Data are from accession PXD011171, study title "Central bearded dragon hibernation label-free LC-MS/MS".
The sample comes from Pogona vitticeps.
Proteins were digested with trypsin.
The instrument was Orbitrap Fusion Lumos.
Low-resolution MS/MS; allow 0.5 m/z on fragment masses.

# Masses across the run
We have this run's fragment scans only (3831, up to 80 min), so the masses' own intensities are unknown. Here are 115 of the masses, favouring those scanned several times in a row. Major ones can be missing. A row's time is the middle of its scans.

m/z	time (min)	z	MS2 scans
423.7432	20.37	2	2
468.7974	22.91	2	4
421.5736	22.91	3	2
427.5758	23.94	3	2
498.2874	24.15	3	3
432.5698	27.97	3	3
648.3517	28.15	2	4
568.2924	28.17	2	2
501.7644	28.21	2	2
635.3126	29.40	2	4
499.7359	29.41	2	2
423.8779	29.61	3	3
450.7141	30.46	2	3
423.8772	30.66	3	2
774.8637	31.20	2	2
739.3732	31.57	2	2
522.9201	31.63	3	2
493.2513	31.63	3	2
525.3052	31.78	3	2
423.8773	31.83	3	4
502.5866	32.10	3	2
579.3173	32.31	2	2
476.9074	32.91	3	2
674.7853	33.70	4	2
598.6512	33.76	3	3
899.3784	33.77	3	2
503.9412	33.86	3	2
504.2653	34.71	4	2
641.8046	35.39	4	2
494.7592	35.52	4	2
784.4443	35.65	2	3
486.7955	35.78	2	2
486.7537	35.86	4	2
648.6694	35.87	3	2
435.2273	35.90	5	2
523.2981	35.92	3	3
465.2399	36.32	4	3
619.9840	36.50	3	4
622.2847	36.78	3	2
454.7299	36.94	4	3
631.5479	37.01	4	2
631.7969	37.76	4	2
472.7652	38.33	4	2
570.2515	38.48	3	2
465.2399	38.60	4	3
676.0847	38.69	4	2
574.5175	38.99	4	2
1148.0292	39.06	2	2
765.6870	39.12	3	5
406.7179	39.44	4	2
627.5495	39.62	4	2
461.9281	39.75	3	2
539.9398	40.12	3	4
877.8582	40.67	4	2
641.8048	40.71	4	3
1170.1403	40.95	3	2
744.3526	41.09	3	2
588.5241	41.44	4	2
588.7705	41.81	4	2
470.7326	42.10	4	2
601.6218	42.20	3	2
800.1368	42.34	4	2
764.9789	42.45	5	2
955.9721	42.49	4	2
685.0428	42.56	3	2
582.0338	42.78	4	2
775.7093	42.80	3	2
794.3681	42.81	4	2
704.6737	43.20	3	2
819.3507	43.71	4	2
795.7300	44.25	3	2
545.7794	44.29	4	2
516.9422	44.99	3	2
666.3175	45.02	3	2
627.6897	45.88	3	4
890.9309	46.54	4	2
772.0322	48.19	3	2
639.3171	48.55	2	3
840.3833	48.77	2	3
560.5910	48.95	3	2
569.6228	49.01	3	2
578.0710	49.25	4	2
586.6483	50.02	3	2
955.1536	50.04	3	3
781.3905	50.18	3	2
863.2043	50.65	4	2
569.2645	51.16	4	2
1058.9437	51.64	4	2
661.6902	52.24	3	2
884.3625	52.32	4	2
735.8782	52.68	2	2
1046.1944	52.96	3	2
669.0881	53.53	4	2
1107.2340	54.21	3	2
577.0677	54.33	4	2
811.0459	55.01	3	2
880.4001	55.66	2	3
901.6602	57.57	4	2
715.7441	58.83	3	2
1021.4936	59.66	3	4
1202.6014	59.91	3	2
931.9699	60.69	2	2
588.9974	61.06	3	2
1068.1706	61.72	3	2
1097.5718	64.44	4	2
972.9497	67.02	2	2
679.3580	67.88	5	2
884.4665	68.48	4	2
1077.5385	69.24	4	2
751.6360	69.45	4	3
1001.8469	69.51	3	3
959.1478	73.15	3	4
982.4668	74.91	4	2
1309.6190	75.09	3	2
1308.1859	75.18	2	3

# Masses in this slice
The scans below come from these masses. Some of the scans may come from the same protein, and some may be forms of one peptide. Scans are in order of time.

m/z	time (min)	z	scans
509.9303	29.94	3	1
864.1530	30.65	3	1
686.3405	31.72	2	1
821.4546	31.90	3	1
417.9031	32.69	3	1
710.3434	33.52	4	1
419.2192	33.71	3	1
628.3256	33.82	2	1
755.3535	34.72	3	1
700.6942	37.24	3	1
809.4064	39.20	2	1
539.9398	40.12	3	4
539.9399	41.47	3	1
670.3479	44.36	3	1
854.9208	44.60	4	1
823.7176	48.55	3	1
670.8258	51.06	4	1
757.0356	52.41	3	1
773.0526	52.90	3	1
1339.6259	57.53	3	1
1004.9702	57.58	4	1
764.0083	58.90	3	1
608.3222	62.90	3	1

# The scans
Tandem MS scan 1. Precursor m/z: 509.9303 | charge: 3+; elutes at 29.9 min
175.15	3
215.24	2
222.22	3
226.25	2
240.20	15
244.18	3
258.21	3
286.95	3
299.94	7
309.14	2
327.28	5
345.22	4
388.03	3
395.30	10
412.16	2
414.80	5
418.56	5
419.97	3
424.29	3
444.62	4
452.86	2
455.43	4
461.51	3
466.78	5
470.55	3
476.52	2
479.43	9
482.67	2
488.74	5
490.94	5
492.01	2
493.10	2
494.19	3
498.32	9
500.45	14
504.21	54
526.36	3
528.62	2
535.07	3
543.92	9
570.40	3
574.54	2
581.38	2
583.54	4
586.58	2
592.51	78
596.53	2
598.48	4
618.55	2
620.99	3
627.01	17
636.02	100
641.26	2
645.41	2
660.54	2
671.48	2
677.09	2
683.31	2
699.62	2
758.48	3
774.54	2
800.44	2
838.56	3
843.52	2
Fragment assignments:
y11++ 636.02
y10++ 592.51
precursor-H2O+++ 504.21
y11-H2O++ 627.01
b2-H2O+ 240.20
y10+++ 395.30
y9++ 543.92
y8++ 479.43
b3+ 345.22
y5+ 598.48
y1+ 175.15
b2+ 258.21
Ranking:
1. EKSPEETEAPVRR: 0.99
Source protein: Tensin-1 isoform X1 (TNS1, A0A6J0UJ78)

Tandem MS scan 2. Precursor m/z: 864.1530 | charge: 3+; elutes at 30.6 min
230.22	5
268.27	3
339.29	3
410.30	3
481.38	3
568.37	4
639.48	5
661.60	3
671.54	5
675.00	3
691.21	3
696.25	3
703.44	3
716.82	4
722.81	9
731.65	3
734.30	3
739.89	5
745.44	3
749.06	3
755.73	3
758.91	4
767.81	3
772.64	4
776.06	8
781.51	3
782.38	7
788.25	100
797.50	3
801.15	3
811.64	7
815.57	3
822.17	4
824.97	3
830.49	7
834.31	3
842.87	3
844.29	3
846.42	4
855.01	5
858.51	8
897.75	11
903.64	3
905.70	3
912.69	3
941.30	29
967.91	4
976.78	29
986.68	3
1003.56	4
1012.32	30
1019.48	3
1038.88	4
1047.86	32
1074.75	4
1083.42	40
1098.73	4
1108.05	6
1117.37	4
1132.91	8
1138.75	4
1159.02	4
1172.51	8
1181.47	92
Fragment assignments:
y25+++ 788.25
y25++ 1181.47
y23++ 1083.42
y22++ 1047.86
y21++ 1012.32
y19++ 941.30
y20++ 976.78
y18++ 897.75
y23+++ 722.81
precursor-H2O+++ 858.51
y24++ 1132.91
y15++ 776.06
y16++ 811.64
y6+ 671.54
b2+ 230.22
b7+ 639.48
y11+ 1098.73
y7+ 772.64
b6+ 568.37
b9+ 797.50
Ranking:
1. TKPVAAAASATAPAKRPASATPGQNKK: 0.99
Source protein: Microtubule-associated protein (LOC110082539, A0ABM5GMG3)

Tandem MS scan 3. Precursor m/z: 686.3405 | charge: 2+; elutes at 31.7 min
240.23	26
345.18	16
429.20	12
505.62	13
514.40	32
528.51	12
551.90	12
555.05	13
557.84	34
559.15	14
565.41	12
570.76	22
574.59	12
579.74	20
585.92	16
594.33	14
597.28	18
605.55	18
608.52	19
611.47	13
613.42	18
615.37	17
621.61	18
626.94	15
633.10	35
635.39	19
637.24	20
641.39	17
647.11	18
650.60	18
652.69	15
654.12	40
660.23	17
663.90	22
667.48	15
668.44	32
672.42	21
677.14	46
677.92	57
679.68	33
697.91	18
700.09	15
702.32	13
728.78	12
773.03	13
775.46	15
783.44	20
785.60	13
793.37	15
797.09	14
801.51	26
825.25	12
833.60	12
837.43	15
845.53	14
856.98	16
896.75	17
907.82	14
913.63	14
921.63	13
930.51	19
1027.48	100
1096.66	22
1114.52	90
Compared with scan 1, the neutral mass is about 156.10 Da lighter. Shared peaks include that scan's b3+. Shifted by that mass, divided by the ion's charge: scan 1's y10++ to 514.40 (y9++ here), y11++ to 557.84 (y10++ here).
Fragment assignments:
y9+ 1027.48
y10+ 1114.52
precursor-H2O++ 677.14
y10++ 557.84
y9++ 514.40
b2-H2O+ 240.23
y7+ or b7+ 801.51
y6+ 672.42
b7-H2O+ or y7-H2O+ 783.44
y8+ or b8+ 930.51
b3+ 345.18
Ranking:
1. EKSPEETEAPVR: 0.99
Source protein: Tensin-1 isoform X1 (TNS1, A0A6J0UJ78)

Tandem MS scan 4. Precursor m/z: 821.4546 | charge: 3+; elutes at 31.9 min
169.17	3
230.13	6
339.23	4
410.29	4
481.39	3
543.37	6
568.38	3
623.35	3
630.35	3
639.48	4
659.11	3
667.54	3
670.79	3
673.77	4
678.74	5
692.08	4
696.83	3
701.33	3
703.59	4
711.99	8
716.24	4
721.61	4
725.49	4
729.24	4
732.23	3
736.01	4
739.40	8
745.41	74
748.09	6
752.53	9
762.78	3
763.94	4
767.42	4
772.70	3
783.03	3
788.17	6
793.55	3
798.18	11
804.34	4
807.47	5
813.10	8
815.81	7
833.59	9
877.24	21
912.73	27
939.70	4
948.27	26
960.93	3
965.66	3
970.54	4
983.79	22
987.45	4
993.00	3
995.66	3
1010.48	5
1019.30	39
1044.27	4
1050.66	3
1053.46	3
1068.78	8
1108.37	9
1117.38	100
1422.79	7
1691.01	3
Compared with scan 2, the neutral mass is about 128.10 Da lighter. Shared peaks include scan 2's b2+, b6+ and b7+. Moved by the same mass, divided by the ion's charge: scan 2's y6+ to 543.37 (y5+ here), y11+ to 970.54 (y10+ here), y15++ to 711.99 (y14++ here), y18++ to 833.59 (y17++ here), y19++ to 877.24 (y18++ here).
Fragment assignments:
y24++ 1117.38
y24+++ 745.41
y22++ 1019.30
y19++ 912.73
y20++ 948.27
y21++ 983.79
y18++ 877.24
y16++ 798.18
y17++ 833.59
y14++ 711.99
y23++ 1068.78
y14+ 1422.79
y5+ 543.37
b2+ 230.13
y10+ 970.54
b7+ 639.48
b6+ 568.38
Ranking:
1. TKPVAAAASATAPAKRPASATPGQNK: 0.90
Source protein: Microtubule-associated protein (LOC110082539, A0ABM5GMG3)

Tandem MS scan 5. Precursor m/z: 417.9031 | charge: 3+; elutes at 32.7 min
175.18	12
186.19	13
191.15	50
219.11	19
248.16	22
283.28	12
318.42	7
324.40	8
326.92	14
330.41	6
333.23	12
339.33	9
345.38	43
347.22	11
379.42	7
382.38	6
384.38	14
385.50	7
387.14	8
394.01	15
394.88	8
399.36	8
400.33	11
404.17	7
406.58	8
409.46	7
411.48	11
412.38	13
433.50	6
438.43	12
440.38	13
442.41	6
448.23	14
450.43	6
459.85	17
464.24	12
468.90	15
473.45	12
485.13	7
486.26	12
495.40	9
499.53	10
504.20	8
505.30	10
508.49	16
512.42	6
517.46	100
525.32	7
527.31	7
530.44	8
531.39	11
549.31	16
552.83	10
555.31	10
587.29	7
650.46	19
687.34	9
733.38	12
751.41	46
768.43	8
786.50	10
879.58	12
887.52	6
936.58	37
Fragment assignments:
y10++ 517.46
a2+ 191.15
y7+ 751.41
y10+++ 345.38
y9+ 936.58
y2+ 248.16
b2+ 219.11
y6+ 650.46
y10-H2O++ 508.49
y5+ 549.31
y9++ 468.90
y4+ 448.23
y8++ 440.38
y8+ 879.58
y7-H2O+ 733.38
y3+ 347.22
y11++ 552.83
b9-H2O+ 887.52
Ranking:
1. FAPGKTTTTVTK: 0.99
Source protein: LIM domain-binding protein 3 isoform X1 (LDB3, A0A6J0ULN4)

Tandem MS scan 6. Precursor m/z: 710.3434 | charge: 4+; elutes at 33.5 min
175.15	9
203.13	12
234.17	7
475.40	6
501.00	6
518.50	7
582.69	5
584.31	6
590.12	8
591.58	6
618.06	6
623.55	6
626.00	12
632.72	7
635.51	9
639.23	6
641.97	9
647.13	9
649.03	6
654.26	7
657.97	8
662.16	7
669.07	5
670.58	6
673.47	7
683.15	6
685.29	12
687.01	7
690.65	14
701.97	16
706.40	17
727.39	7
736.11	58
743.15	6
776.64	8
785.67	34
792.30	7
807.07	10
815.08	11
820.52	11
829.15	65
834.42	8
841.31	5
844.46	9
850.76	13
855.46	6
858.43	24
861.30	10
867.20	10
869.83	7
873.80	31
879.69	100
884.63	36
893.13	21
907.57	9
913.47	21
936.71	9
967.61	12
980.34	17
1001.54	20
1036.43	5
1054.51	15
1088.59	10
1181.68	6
Fragment assignments:
y25+++ 879.69
y16++ 829.15
y14++ 736.11
y15++ 785.67
y26+++ 913.47
y17++ 893.13
y9+ 1001.54
y19++ 980.34
b10+ 1054.51
y24+++ 850.76
b2+ 203.13
y13++ or b13++ 685.29
b9+ 967.61
y10+ 1088.59
b12++ 635.51
y12++ 641.97
a2+ 175.15
y18++ 936.71
y2+ 234.17
b10-H2O+ 1036.43
Ranking:
1. TTSIRSSM(+15.99)SSQSVTSGHSPAKNDLESK: 0.99
Source protein: LIM domain-binding protein 3 isoform X1 (LDB3, A0A6J0ULN4)

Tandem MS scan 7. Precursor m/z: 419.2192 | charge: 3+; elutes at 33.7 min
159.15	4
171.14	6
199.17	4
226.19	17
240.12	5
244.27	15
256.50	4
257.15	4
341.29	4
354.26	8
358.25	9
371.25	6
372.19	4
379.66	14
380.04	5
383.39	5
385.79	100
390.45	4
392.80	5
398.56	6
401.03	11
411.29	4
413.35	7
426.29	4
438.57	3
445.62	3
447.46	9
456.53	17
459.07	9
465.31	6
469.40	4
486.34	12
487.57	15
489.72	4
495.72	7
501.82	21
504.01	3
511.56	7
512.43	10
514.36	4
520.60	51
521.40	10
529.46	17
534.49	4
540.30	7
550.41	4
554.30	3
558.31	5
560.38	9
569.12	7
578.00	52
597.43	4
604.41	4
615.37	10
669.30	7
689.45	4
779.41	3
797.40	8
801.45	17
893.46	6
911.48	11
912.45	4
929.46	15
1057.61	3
Fragment assignments:
b6++ 385.79
y9++ 578.00
y8++ 529.46
y2-H2O+ 226.19
y6+ 801.45
y7+ 929.46
y2+ 244.27
y4+ 486.34
y7-H2O+ 911.48
y6++ 401.03
y5+ 615.37
y3+ 358.25
a2+ 171.14
y7++ 465.31
imm. W 159.15
b2+ 199.17
y8+ 1057.61
Ranking:
1. TPQQWEKNPK: 0.99
Source protein: BolA-like protein 1 (BOLA1, A0A6J0TZN9)

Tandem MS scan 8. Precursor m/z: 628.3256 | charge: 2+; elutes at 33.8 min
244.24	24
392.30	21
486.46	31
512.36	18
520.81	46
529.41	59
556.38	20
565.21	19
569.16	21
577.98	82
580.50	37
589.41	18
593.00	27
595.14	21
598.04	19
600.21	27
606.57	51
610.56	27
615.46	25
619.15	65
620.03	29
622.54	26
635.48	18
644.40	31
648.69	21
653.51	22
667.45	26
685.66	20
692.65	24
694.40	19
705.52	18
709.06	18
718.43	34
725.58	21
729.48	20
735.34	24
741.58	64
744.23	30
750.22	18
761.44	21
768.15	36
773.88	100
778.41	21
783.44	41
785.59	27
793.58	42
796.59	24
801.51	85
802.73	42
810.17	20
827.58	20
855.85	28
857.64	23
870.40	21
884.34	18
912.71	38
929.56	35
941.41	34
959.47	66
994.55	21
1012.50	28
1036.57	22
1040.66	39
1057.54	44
Same neutral mass as scan 7, at another charge and at about the same time. Shared peaks include scan 7's y2+, y4+, y5+, y6+, y7+, y8+, y8++ and y9++.
Fragment assignments:
y6+ 801.51
y9++ 577.98
precursor-H2O++ 619.15
y8++ 529.41
y8+ 1057.54
y7+ 929.56
y4+ 486.46
b8+ 1012.50
y5+ 615.46
y2+ 244.24
b8-H2O+ 994.55
Ranking:
1. TPQQWEKNPK: 0.99
Source protein: BolA-like protein 1 (BOLA1, A0A6J0TZN9)

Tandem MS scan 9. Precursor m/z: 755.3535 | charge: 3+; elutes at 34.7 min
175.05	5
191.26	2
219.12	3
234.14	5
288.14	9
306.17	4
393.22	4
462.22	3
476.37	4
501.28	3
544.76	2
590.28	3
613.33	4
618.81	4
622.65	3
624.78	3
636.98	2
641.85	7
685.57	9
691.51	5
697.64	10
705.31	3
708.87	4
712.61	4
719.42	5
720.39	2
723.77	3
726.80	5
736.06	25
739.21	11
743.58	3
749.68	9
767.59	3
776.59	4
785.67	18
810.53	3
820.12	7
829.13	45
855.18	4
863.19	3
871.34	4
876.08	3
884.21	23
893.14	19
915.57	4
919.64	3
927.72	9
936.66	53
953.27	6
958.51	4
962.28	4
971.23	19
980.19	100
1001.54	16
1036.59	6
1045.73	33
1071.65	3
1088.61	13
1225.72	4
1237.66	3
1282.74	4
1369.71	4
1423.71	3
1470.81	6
Against scan 6, the neutral mass is about 574.31 Da lighter. Shared peaks include scan 6's y10+, y12++, y14++, y15++, y16++, y17++, y18++ and y19++. Moved by the same mass: scan 6's b9+ to 393.22 (b4+ here).
Fragment assignments:
y19++ 980.19
y18++ 936.66
y16++ 829.13
y20++ 1045.73
y14++ 736.06
y17-H2O++ 884.21
y19-H2O++ 971.23
y17++ 893.14
y15++ 785.67
y9+ 1001.54
y10+ 1088.61
y20+++ 697.64
y13++ 685.57
b3-H2O+ 288.14
y18-H2O++ 927.72
precursor-H2O+++ 749.68
y12++ 641.85
y14+ 1470.81
b2+ 175.05
y2+ 234.14
y12+ 1282.74
y11++ 613.33
b4+ 393.22
y4+ 476.37
y13+ 1369.71
y11+ 1225.72
b3+ 306.17
y6+ 705.31
b6-H2O+ 590.28
y9++ 501.28
b5-H2O+ 462.22
y10-NH3+ 1071.65
y10++ 544.76
Ranking:
1. SSMSSQSVTSGHSPAKNDLESK: 0.99
Source protein: LIM domain-binding protein 3 isoform X1 (LDB3, A0A6J0ULN4)

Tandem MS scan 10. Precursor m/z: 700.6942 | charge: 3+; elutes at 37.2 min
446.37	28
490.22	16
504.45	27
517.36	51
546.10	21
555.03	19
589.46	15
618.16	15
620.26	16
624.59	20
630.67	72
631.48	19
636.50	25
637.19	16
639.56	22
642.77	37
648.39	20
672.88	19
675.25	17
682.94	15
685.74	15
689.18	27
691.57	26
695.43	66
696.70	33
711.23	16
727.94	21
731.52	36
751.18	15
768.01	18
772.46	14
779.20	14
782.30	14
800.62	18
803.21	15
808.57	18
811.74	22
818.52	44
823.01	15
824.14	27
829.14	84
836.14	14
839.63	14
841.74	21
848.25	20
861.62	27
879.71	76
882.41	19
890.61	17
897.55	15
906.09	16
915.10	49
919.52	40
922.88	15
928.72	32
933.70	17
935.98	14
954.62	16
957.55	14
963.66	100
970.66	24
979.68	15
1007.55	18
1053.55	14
Fragment assignments:
y19++ or b20++ 963.66
y16++ 829.14
y17++ 879.71
y5+ 517.36
y18++ or b19++ 915.10
y8+ 818.52
y9+ 919.52
y19+++ 642.77
y7+ 731.52
y4+ 446.37
b11+ 1053.55
Ranking:
1. SSPATPRPSTAQTSTLASSPR: 0.99
Source protein: Microtubule-associated protein (LOC110082539, A0ABM5GMG3)

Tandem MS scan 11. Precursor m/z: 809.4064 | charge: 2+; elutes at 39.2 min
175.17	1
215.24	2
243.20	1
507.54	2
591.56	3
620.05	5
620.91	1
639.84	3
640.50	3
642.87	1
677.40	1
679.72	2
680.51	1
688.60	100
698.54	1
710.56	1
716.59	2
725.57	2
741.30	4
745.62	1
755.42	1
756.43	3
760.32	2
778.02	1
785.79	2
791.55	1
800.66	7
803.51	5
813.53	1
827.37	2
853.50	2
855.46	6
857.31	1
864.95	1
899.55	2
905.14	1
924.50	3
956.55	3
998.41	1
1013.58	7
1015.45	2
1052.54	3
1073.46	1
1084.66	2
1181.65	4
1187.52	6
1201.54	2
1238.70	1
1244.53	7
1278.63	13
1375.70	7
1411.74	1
Fragment assignments:
y11++ 688.60
y10+ 1278.63
y11+ 1375.70
precursor-H2O++ 800.66
y9+ 1181.65
y7+ 924.50
y8+ 1052.54
y9++ 591.56
y10++ 639.84
y5+ 725.57
y6+ 853.50
y1+ 175.17
Ranking:
1. ELPPEQAQYC(+57.02)VKR: 0.99
Source protein: a variant or close relative of Alpha-actinin-3 (ACTN3, A0A6J0V847)

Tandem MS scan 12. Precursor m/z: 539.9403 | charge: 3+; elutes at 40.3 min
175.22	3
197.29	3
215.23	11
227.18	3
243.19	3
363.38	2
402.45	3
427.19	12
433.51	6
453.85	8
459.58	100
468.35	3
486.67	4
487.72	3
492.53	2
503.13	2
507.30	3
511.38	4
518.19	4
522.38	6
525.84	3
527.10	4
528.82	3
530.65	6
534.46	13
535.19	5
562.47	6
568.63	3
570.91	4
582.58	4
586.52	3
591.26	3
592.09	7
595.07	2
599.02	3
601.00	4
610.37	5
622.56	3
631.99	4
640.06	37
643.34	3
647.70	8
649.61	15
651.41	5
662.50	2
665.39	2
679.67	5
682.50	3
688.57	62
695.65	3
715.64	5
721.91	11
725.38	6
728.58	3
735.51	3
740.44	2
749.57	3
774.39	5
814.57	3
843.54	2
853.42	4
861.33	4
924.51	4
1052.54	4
The same neutral mass as scan 11, at another charge. The peaks in common include scan 11's y1+, y5+, y6+, y7+, y8+, y9++, y10++ and y11++.
Fragment assignments:
y11+++ 459.58
y11++ 688.57
y10++ 640.06
b11-H2O++ 649.61
y6++ or y10+++ 427.19
b12++ 721.91
a2+ 215.23
y5+ 725.38
y6+ 853.42
y8+ 1052.54
y7+ 924.51
y1+ 175.22
b2+ 243.19
y9++ 591.26
Ranking:
1. ELPPEQAQYC(+57.02)VKR: 0.99
Source protein: a variant or close relative of Alpha-actinin-3 (ACTN3, A0A6J0V847)

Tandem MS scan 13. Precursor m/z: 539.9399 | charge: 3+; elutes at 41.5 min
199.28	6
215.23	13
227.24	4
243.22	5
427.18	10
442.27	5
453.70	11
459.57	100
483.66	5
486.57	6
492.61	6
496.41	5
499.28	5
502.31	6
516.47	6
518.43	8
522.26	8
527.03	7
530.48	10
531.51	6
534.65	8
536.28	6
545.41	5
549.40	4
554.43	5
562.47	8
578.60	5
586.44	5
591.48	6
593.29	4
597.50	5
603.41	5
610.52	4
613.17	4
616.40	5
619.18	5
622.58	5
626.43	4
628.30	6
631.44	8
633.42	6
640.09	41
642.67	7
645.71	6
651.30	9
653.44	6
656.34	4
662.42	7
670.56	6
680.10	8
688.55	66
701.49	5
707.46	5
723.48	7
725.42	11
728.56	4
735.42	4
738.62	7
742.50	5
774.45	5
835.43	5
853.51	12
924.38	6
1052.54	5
Same neutral mass as scan 11, in a different charge state, but 2 min later. The peaks in common include scan 11's y5+, y6+, y8+, y9++, y10++ and y11++.
Fragment assignments:
y11+++ 459.57
y11++ 688.55
y10++ 640.09
a2+ 215.23
y6+ 853.51
y5+ 725.42
y6++ or y10+++ 427.18
y4+ 562.47
y8++ 527.03
y9++ 591.48
b2+ 243.22
y8+ 1052.54
y5-H2O+ 707.46
Ranking:
1. ELPPEQAQYC(+57.02)VKR: 0.99
Source protein: a variant or close relative of Alpha-actinin-3 (ACTN3, A0A6J0V847)

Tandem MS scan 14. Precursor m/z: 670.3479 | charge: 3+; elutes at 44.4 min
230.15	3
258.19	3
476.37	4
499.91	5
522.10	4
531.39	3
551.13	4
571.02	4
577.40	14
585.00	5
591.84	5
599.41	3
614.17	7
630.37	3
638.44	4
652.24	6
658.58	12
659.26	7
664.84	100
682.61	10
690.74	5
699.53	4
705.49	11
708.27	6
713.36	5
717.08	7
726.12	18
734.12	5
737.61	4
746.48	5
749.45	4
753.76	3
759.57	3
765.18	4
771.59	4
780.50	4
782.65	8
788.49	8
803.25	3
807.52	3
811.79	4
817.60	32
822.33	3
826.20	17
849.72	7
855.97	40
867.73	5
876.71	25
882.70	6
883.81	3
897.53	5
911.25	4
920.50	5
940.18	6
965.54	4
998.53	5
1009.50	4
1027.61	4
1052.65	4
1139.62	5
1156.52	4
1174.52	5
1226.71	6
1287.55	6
Fragment assignments:
precursor-H2O+++ 664.84
y16++ 876.71
y13++ 726.12
y15++ 826.20
y5+ 577.40
y6+ 705.49
y12++ 682.61
y14++ 782.65
y11++ 614.17
y11+ 1226.71
y10+ 1139.62
y4+ 476.37
y9+ 1052.65
y8+ 965.54
b2+ 258.19
a2+ 230.15
Ranking:
1. QETSISHSSSFLKTTSIR: 0.99
Source protein: LIM domain-binding protein 3 isoform X1 (LDB3, A0A6J0ULN4)

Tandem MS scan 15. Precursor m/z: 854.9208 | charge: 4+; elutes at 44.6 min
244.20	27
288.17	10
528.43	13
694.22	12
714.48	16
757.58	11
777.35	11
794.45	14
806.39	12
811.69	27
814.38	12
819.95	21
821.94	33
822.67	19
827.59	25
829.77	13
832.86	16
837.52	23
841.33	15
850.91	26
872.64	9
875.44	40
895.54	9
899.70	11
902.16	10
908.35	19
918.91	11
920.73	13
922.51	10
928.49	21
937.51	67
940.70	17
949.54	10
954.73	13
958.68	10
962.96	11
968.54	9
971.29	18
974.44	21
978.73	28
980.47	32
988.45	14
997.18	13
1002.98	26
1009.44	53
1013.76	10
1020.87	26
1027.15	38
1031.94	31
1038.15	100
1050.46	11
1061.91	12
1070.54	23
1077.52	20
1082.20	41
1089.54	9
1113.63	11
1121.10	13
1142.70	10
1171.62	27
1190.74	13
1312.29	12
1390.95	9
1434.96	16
Relative to scan 9, this peptide measures about 1152.62 Da heavier. Moved by the same mass, divided by the ion's charge: scan 9's y9++ to 1077.52 (y21++ here), y10++ to 1121.10 (y22++ here), y14++ to 1312.29 (y26++ here).
Fragment assignments:
y31+++ 1038.15
y28+++ 937.51
y26+++ 875.44
y12+ 1171.62
y2+ 244.20
y8+ 827.59
b17++ 837.52
y11+ 1070.54
y21++ 1077.52
y7+ 714.48
b8+ 794.45
y5+ 528.43
y22++ 1121.10
y26++ 1312.29
b21-H2O++ 1050.46
y10+ 1013.76
b3-H2O+ 288.17
y17++ 872.64
Ranking:
1. SSMSSQSVTSGHSPAKNDLESKTGSVIADGNIPK: 0.99
Source protein: LIM domain-binding protein 3 isoform X1 (LDB3, A0A6J0ULN4)

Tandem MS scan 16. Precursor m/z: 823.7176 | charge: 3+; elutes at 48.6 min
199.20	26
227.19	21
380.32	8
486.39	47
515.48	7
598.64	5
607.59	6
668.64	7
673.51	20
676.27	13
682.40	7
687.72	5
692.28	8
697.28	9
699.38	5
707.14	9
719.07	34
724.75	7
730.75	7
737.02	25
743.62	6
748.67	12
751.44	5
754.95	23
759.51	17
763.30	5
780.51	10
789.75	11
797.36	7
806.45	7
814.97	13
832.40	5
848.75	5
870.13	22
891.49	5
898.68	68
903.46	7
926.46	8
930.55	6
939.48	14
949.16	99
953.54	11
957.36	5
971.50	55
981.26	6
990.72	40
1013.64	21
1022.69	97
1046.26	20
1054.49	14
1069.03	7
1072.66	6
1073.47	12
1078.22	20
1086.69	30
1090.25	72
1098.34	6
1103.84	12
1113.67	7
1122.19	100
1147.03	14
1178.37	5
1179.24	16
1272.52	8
Fragment assignments:
y19++ 1122.19
y16++ 949.16
y17++ 1022.69
y15++ 898.68
y8+ 971.50
y8++ 486.39
y9+ or y18++ 1086.69
a2+ 199.20
y12++ 754.95
y14++ 870.13
b18++ or y17-H2O++ 1013.64
b2+ 227.19
y11++ 673.51
y6+ 759.51
y19+++ 748.67
y8-H2O+ 953.54
b12++ 692.28
y6++ 380.32
y4+ 515.48
y18+++ 724.75
b8+ 832.40
Ranking:
1. ILAQM(+15.99)TGTEYMQDPDEDALRR: 0.99
Source protein: LIM domain-binding protein 3 isoform X1 (LDB3, A0A6J0ULN4)

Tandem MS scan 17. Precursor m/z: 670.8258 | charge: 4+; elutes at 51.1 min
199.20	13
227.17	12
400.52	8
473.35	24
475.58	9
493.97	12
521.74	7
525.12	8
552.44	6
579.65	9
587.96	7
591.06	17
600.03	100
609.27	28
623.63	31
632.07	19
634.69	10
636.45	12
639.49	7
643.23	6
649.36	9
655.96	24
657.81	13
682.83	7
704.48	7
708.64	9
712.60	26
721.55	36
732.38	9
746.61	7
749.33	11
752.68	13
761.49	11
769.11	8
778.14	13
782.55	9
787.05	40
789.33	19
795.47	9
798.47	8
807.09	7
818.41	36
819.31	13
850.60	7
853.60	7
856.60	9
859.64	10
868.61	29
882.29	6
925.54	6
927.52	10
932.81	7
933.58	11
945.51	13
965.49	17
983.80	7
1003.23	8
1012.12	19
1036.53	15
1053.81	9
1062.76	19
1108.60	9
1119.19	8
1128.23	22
Fragment assignments:
y10++ 600.03
y13++ 787.05
y12++ 721.55
y14++ 868.61
y19++ 1128.23
y17++ 1012.12
y18++ 1062.76
y19+++ 752.68
b9+ 945.51
a2+ 199.20
y11++ 657.81
b2+ 227.17
y8++ 493.97
b9-H2O+ 927.52
y22+++ 856.60
b10+ 1108.60
y19-H2O++ 1119.19
b8-H2O+ 798.47
y13+++ 525.12
y16++ 983.80
y15++ 932.81
Ranking:
1. ILAQMTGTEYMQDPDEDALRRAR: 0.99
Source protein: a variant or close relative of LIM domain-binding protein 3 isoform X1 (LDB3, A0A6J0ULN4)

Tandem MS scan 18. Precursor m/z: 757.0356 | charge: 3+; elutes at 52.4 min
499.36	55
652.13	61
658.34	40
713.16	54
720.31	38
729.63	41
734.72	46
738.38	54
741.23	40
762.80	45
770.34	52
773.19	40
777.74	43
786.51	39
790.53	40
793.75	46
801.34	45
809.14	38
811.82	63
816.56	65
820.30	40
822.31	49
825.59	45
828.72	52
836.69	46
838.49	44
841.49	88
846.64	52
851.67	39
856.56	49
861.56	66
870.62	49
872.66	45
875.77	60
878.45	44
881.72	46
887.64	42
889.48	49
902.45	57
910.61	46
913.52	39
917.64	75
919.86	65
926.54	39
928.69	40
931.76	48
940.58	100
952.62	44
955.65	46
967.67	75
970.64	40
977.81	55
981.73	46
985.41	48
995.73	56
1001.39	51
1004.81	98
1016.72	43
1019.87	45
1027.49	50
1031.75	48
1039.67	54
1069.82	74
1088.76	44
Fragment assignments:
y8+ 940.58
y17++ 1004.81
y7+ 841.49
y9+ 1039.67
y6+ 770.34
b15++ 881.72
Ranking:
1. TC(+57.02)QEQRLQGEVVAFDYPTK: 0.90
Source protein: Protein LSM12 (LSM12, A0A6J0TMC6)

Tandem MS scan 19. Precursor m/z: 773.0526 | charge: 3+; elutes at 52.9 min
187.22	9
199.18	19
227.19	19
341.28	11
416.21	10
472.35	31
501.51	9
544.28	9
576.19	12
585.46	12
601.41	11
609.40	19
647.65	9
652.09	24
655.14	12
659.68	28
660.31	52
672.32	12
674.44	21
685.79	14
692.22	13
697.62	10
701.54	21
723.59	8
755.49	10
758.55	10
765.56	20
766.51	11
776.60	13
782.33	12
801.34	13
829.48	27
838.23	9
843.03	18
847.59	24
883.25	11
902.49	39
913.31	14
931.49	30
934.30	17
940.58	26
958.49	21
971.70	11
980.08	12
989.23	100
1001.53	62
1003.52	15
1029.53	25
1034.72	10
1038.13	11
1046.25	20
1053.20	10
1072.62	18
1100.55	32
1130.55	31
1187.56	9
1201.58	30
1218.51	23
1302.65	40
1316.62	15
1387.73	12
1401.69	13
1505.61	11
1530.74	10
Fragment assignments:
y18++ 989.23
y12+ 1302.65
y10+ 1130.55
y4+ 472.35
y17-H2O++ 931.49
y11+ 1201.58
y18+++ 659.68
y7+ 829.48
y17++ 940.58
y9+ 1029.53
y12++ 652.09
y15++ 847.59
y13++ 701.54
y8+ 958.49
y19++ 1046.25
a2+ 199.18
b2+ 227.19
y5+ 609.40
y13+ 1401.69
y18-H2O++ 980.08
b11-H2O++ 585.46
b3+ 341.28
y11++ 601.41
y14+ 1530.74
b11+ 1187.56
Ranking:
1. LLNPGEYEVTATAEGYHPVTR: 0.99
Source protein: Probable carboxypeptidase X1 (CPXM1, A0A6J0UVL0)

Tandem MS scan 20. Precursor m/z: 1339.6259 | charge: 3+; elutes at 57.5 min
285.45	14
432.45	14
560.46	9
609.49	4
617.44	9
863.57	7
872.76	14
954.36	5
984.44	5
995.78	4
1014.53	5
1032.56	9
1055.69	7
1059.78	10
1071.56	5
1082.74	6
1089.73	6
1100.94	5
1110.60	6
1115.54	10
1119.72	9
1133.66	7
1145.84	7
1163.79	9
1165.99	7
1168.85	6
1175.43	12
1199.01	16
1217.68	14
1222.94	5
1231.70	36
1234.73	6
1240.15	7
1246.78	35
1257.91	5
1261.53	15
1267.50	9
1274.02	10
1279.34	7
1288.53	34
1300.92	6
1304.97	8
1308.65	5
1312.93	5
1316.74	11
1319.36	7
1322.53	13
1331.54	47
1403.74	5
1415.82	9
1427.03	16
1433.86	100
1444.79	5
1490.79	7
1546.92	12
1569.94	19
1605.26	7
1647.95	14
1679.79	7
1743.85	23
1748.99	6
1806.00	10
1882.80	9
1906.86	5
Fragment assignments:
b14-H2O+ 1331.54
y17+ 1743.85
y27++ 1427.03
y24++ 1261.53
y17++ 872.76
y12+ 1316.74
y21++ 1119.72
y14+ 1490.79
y31++ 1605.26
y21-H2O++ 1110.60
y10+ 1082.74
y18+ 1906.86
y13+ 1403.74
y5+ 609.49
Ranking:
1. QSSASGYQAPSTPSFPVSPAYYPGVSSPHSSSPDSAIYR: 0.90
Source protein: Tensin-1 isoform X1 (TNS1, A0A6J0UJ78)

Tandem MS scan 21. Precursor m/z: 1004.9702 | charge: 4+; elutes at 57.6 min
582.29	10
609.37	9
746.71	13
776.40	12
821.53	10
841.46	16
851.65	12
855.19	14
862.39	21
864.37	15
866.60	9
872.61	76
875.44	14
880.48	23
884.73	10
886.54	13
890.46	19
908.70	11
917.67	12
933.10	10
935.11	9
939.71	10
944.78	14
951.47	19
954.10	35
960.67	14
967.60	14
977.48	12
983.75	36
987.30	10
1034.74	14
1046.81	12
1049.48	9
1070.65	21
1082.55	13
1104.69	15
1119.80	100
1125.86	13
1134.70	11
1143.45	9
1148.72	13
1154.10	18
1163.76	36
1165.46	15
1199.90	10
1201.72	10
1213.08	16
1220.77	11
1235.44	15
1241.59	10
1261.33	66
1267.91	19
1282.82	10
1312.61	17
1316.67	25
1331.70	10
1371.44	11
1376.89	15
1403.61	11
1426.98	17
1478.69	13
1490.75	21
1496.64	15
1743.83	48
Same neutral mass as scan 20, at another charge and at about the same time. Recurring here: that scan's y12+, y13+, y14+, y17+, y17++, y21++, y24++ and y27++.
Fragment assignments:
y21++ 1119.80
y17++ 872.61
y24++ 1261.33
y17+ 1743.83
y18++ 954.10
y12+ 1316.67
b9+ 880.48
b9-H2O+ 862.39
y14+ 1490.75
y27++ 1426.98
b12+ 1165.46
b15+ 1496.64
y10+ 1082.55
b15-H2O+ 1478.69
b10+ 977.48
y13+ 1403.61
y7+ 821.53
b14-H2O+ 1331.70
y5+ 609.37
Ranking:
1. QSSASGYQAPSTPSFPVSPAYYPGVSSPHSSSPDSAIYR: 0.90
Source protein: Tensin-1 isoform X1 (TNS1, A0A6J0UJ78)

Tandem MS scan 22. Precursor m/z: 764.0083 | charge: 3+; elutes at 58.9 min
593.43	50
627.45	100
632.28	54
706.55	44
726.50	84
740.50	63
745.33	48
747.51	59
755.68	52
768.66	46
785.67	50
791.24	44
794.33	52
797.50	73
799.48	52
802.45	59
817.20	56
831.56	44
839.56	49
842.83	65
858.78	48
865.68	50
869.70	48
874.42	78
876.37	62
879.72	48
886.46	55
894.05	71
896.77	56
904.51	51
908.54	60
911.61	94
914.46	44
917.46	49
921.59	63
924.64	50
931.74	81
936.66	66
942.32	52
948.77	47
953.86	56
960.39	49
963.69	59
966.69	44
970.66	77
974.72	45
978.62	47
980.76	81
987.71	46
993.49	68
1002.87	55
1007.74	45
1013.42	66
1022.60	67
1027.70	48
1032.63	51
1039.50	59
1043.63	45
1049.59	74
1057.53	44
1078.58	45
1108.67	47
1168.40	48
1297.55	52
Fragment assignments:
y4+ 627.45
y7+ 911.61
y5+ 726.50
y6+ 797.50
b7+ or b13++ 747.51
y8+ 1039.50
y10+ 1297.55
Ranking:
1. TSLADVC(+57.02)FVEEQNAVYC(+57.02)ER: 0.99
Source protein: LIM domain-binding protein 3 isoform X1 (LDB3, A0A6J0ULN4)

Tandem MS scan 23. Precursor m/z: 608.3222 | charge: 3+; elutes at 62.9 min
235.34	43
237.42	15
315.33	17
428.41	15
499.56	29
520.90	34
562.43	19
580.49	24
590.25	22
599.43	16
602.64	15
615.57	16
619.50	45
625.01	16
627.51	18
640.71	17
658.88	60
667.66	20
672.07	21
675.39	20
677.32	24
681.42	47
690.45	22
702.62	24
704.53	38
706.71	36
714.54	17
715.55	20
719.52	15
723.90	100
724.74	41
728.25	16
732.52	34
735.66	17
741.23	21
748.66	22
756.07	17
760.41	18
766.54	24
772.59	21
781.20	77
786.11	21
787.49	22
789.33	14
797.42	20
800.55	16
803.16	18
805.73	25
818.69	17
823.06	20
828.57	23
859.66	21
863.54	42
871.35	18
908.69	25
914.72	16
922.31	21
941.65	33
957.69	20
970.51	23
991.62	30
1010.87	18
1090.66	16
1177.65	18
Fragment assignments:
y13++ 723.90
y14++ 781.20
y5+ 619.50
a2+ 235.34
y7+ 863.54
y6+ 732.52
y8+ 991.62
b14-H2O++ 766.54
y12++ 675.39
y10+ 1177.65
y6-H2O+ 714.54
y9+ 1090.66
y11++ 625.01
Ranking:
1. DFNPTASVKMLPTFVR: 0.99
Source protein: hexokinase (LOC110086784, A0A6J0UWE8)

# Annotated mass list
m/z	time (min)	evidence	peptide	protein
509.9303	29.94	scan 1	EKSPEETEAPVRR	TNS1
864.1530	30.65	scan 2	TKPVAAAASATAPAKRPASATPGQNKK	Microtubule-associated protein (A0ABM5GMG3)
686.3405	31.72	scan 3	EKSPEETEAPVR	TNS1
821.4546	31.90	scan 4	TKPVAAAASATAPAKRPASATPGQNK	Microtubule-associated protein (A0ABM5GMG3)
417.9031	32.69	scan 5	FAPGKTTTTVTK	LDB3
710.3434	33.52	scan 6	TTSIRSSM(+15.99)SSQSVTSGHSPAKNDLESK	LDB3
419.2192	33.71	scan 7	TPQQWEKNPK	BOLA1
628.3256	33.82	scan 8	TPQQWEKNPK	BOLA1
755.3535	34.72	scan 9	SSMSSQSVTSGHSPAKNDLESK	LDB3
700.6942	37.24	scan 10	SSPATPRPSTAQTSTLASSPR	Microtubule-associated protein (A0ABM5GMG3)
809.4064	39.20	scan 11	ELPPEQAQYC(+57.02)VKR	a variant or close relative of ACTN3
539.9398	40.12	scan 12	ELPPEQAQYC(+57.02)VKR	a variant or close relative of ACTN3
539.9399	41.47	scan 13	ELPPEQAQYC(+57.02)VKR	a variant or close relative of ACTN3
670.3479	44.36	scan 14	QETSISHSSSFLKTTSIR	LDB3
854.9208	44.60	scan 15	SSMSSQSVTSGHSPAKNDLESKTGSVIADGNIPK	LDB3
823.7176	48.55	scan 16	ILAQM(+15.99)TGTEYMQDPDEDALRR	LDB3
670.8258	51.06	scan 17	ILAQMTGTEYMQDPDEDALRRAR	a variant or close relative of LDB3
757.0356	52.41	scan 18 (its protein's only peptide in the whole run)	TC(+57.02)QEQRLQGEVVAFDYPTK	LSM12 (rests on one peptide)
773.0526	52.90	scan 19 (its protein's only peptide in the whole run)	LLNPGEYEVTATAEGYHPVTR	CPXM1 (rests on one peptide)
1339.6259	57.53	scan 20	QSSASGYQAPSTPSFPVSPAYYPGVSSPHSSSPDSAIYR	TNS1
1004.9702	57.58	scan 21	QSSASGYQAPSTPSFPVSPAYYPGVSSPHSSSPDSAIYR	TNS1
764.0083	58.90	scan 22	TSLADVC(+57.02)FVEEQNAVYC(+57.02)ER	LDB3
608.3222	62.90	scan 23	DFNPTASVKMLPTFVR	hexokinase (A0A6J0UWE8)

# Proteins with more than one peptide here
- Scans 1, 3, 20 and 21: 3 peptides of Tensin-1 isoform X1 (TNS1, A0A6J0UJ78). These scans cover residues 1105-1117 and 1503-1541 of its 1901 residues.
- Scans 2, 4 and 10: 3 peptides of Microtubule-associated protein (LOC110082539, A0ABM5GMG3). These scans cover residues 2074-2100 and 2164-2184 of its 2508 residues.
- Scans 5, 6, 9, 14, 15, 16, 17 and 22: 8 peptides of LIM domain-binding protein 3 isoform X1 (LDB3, A0A6J0ULN4) or of its close relatives.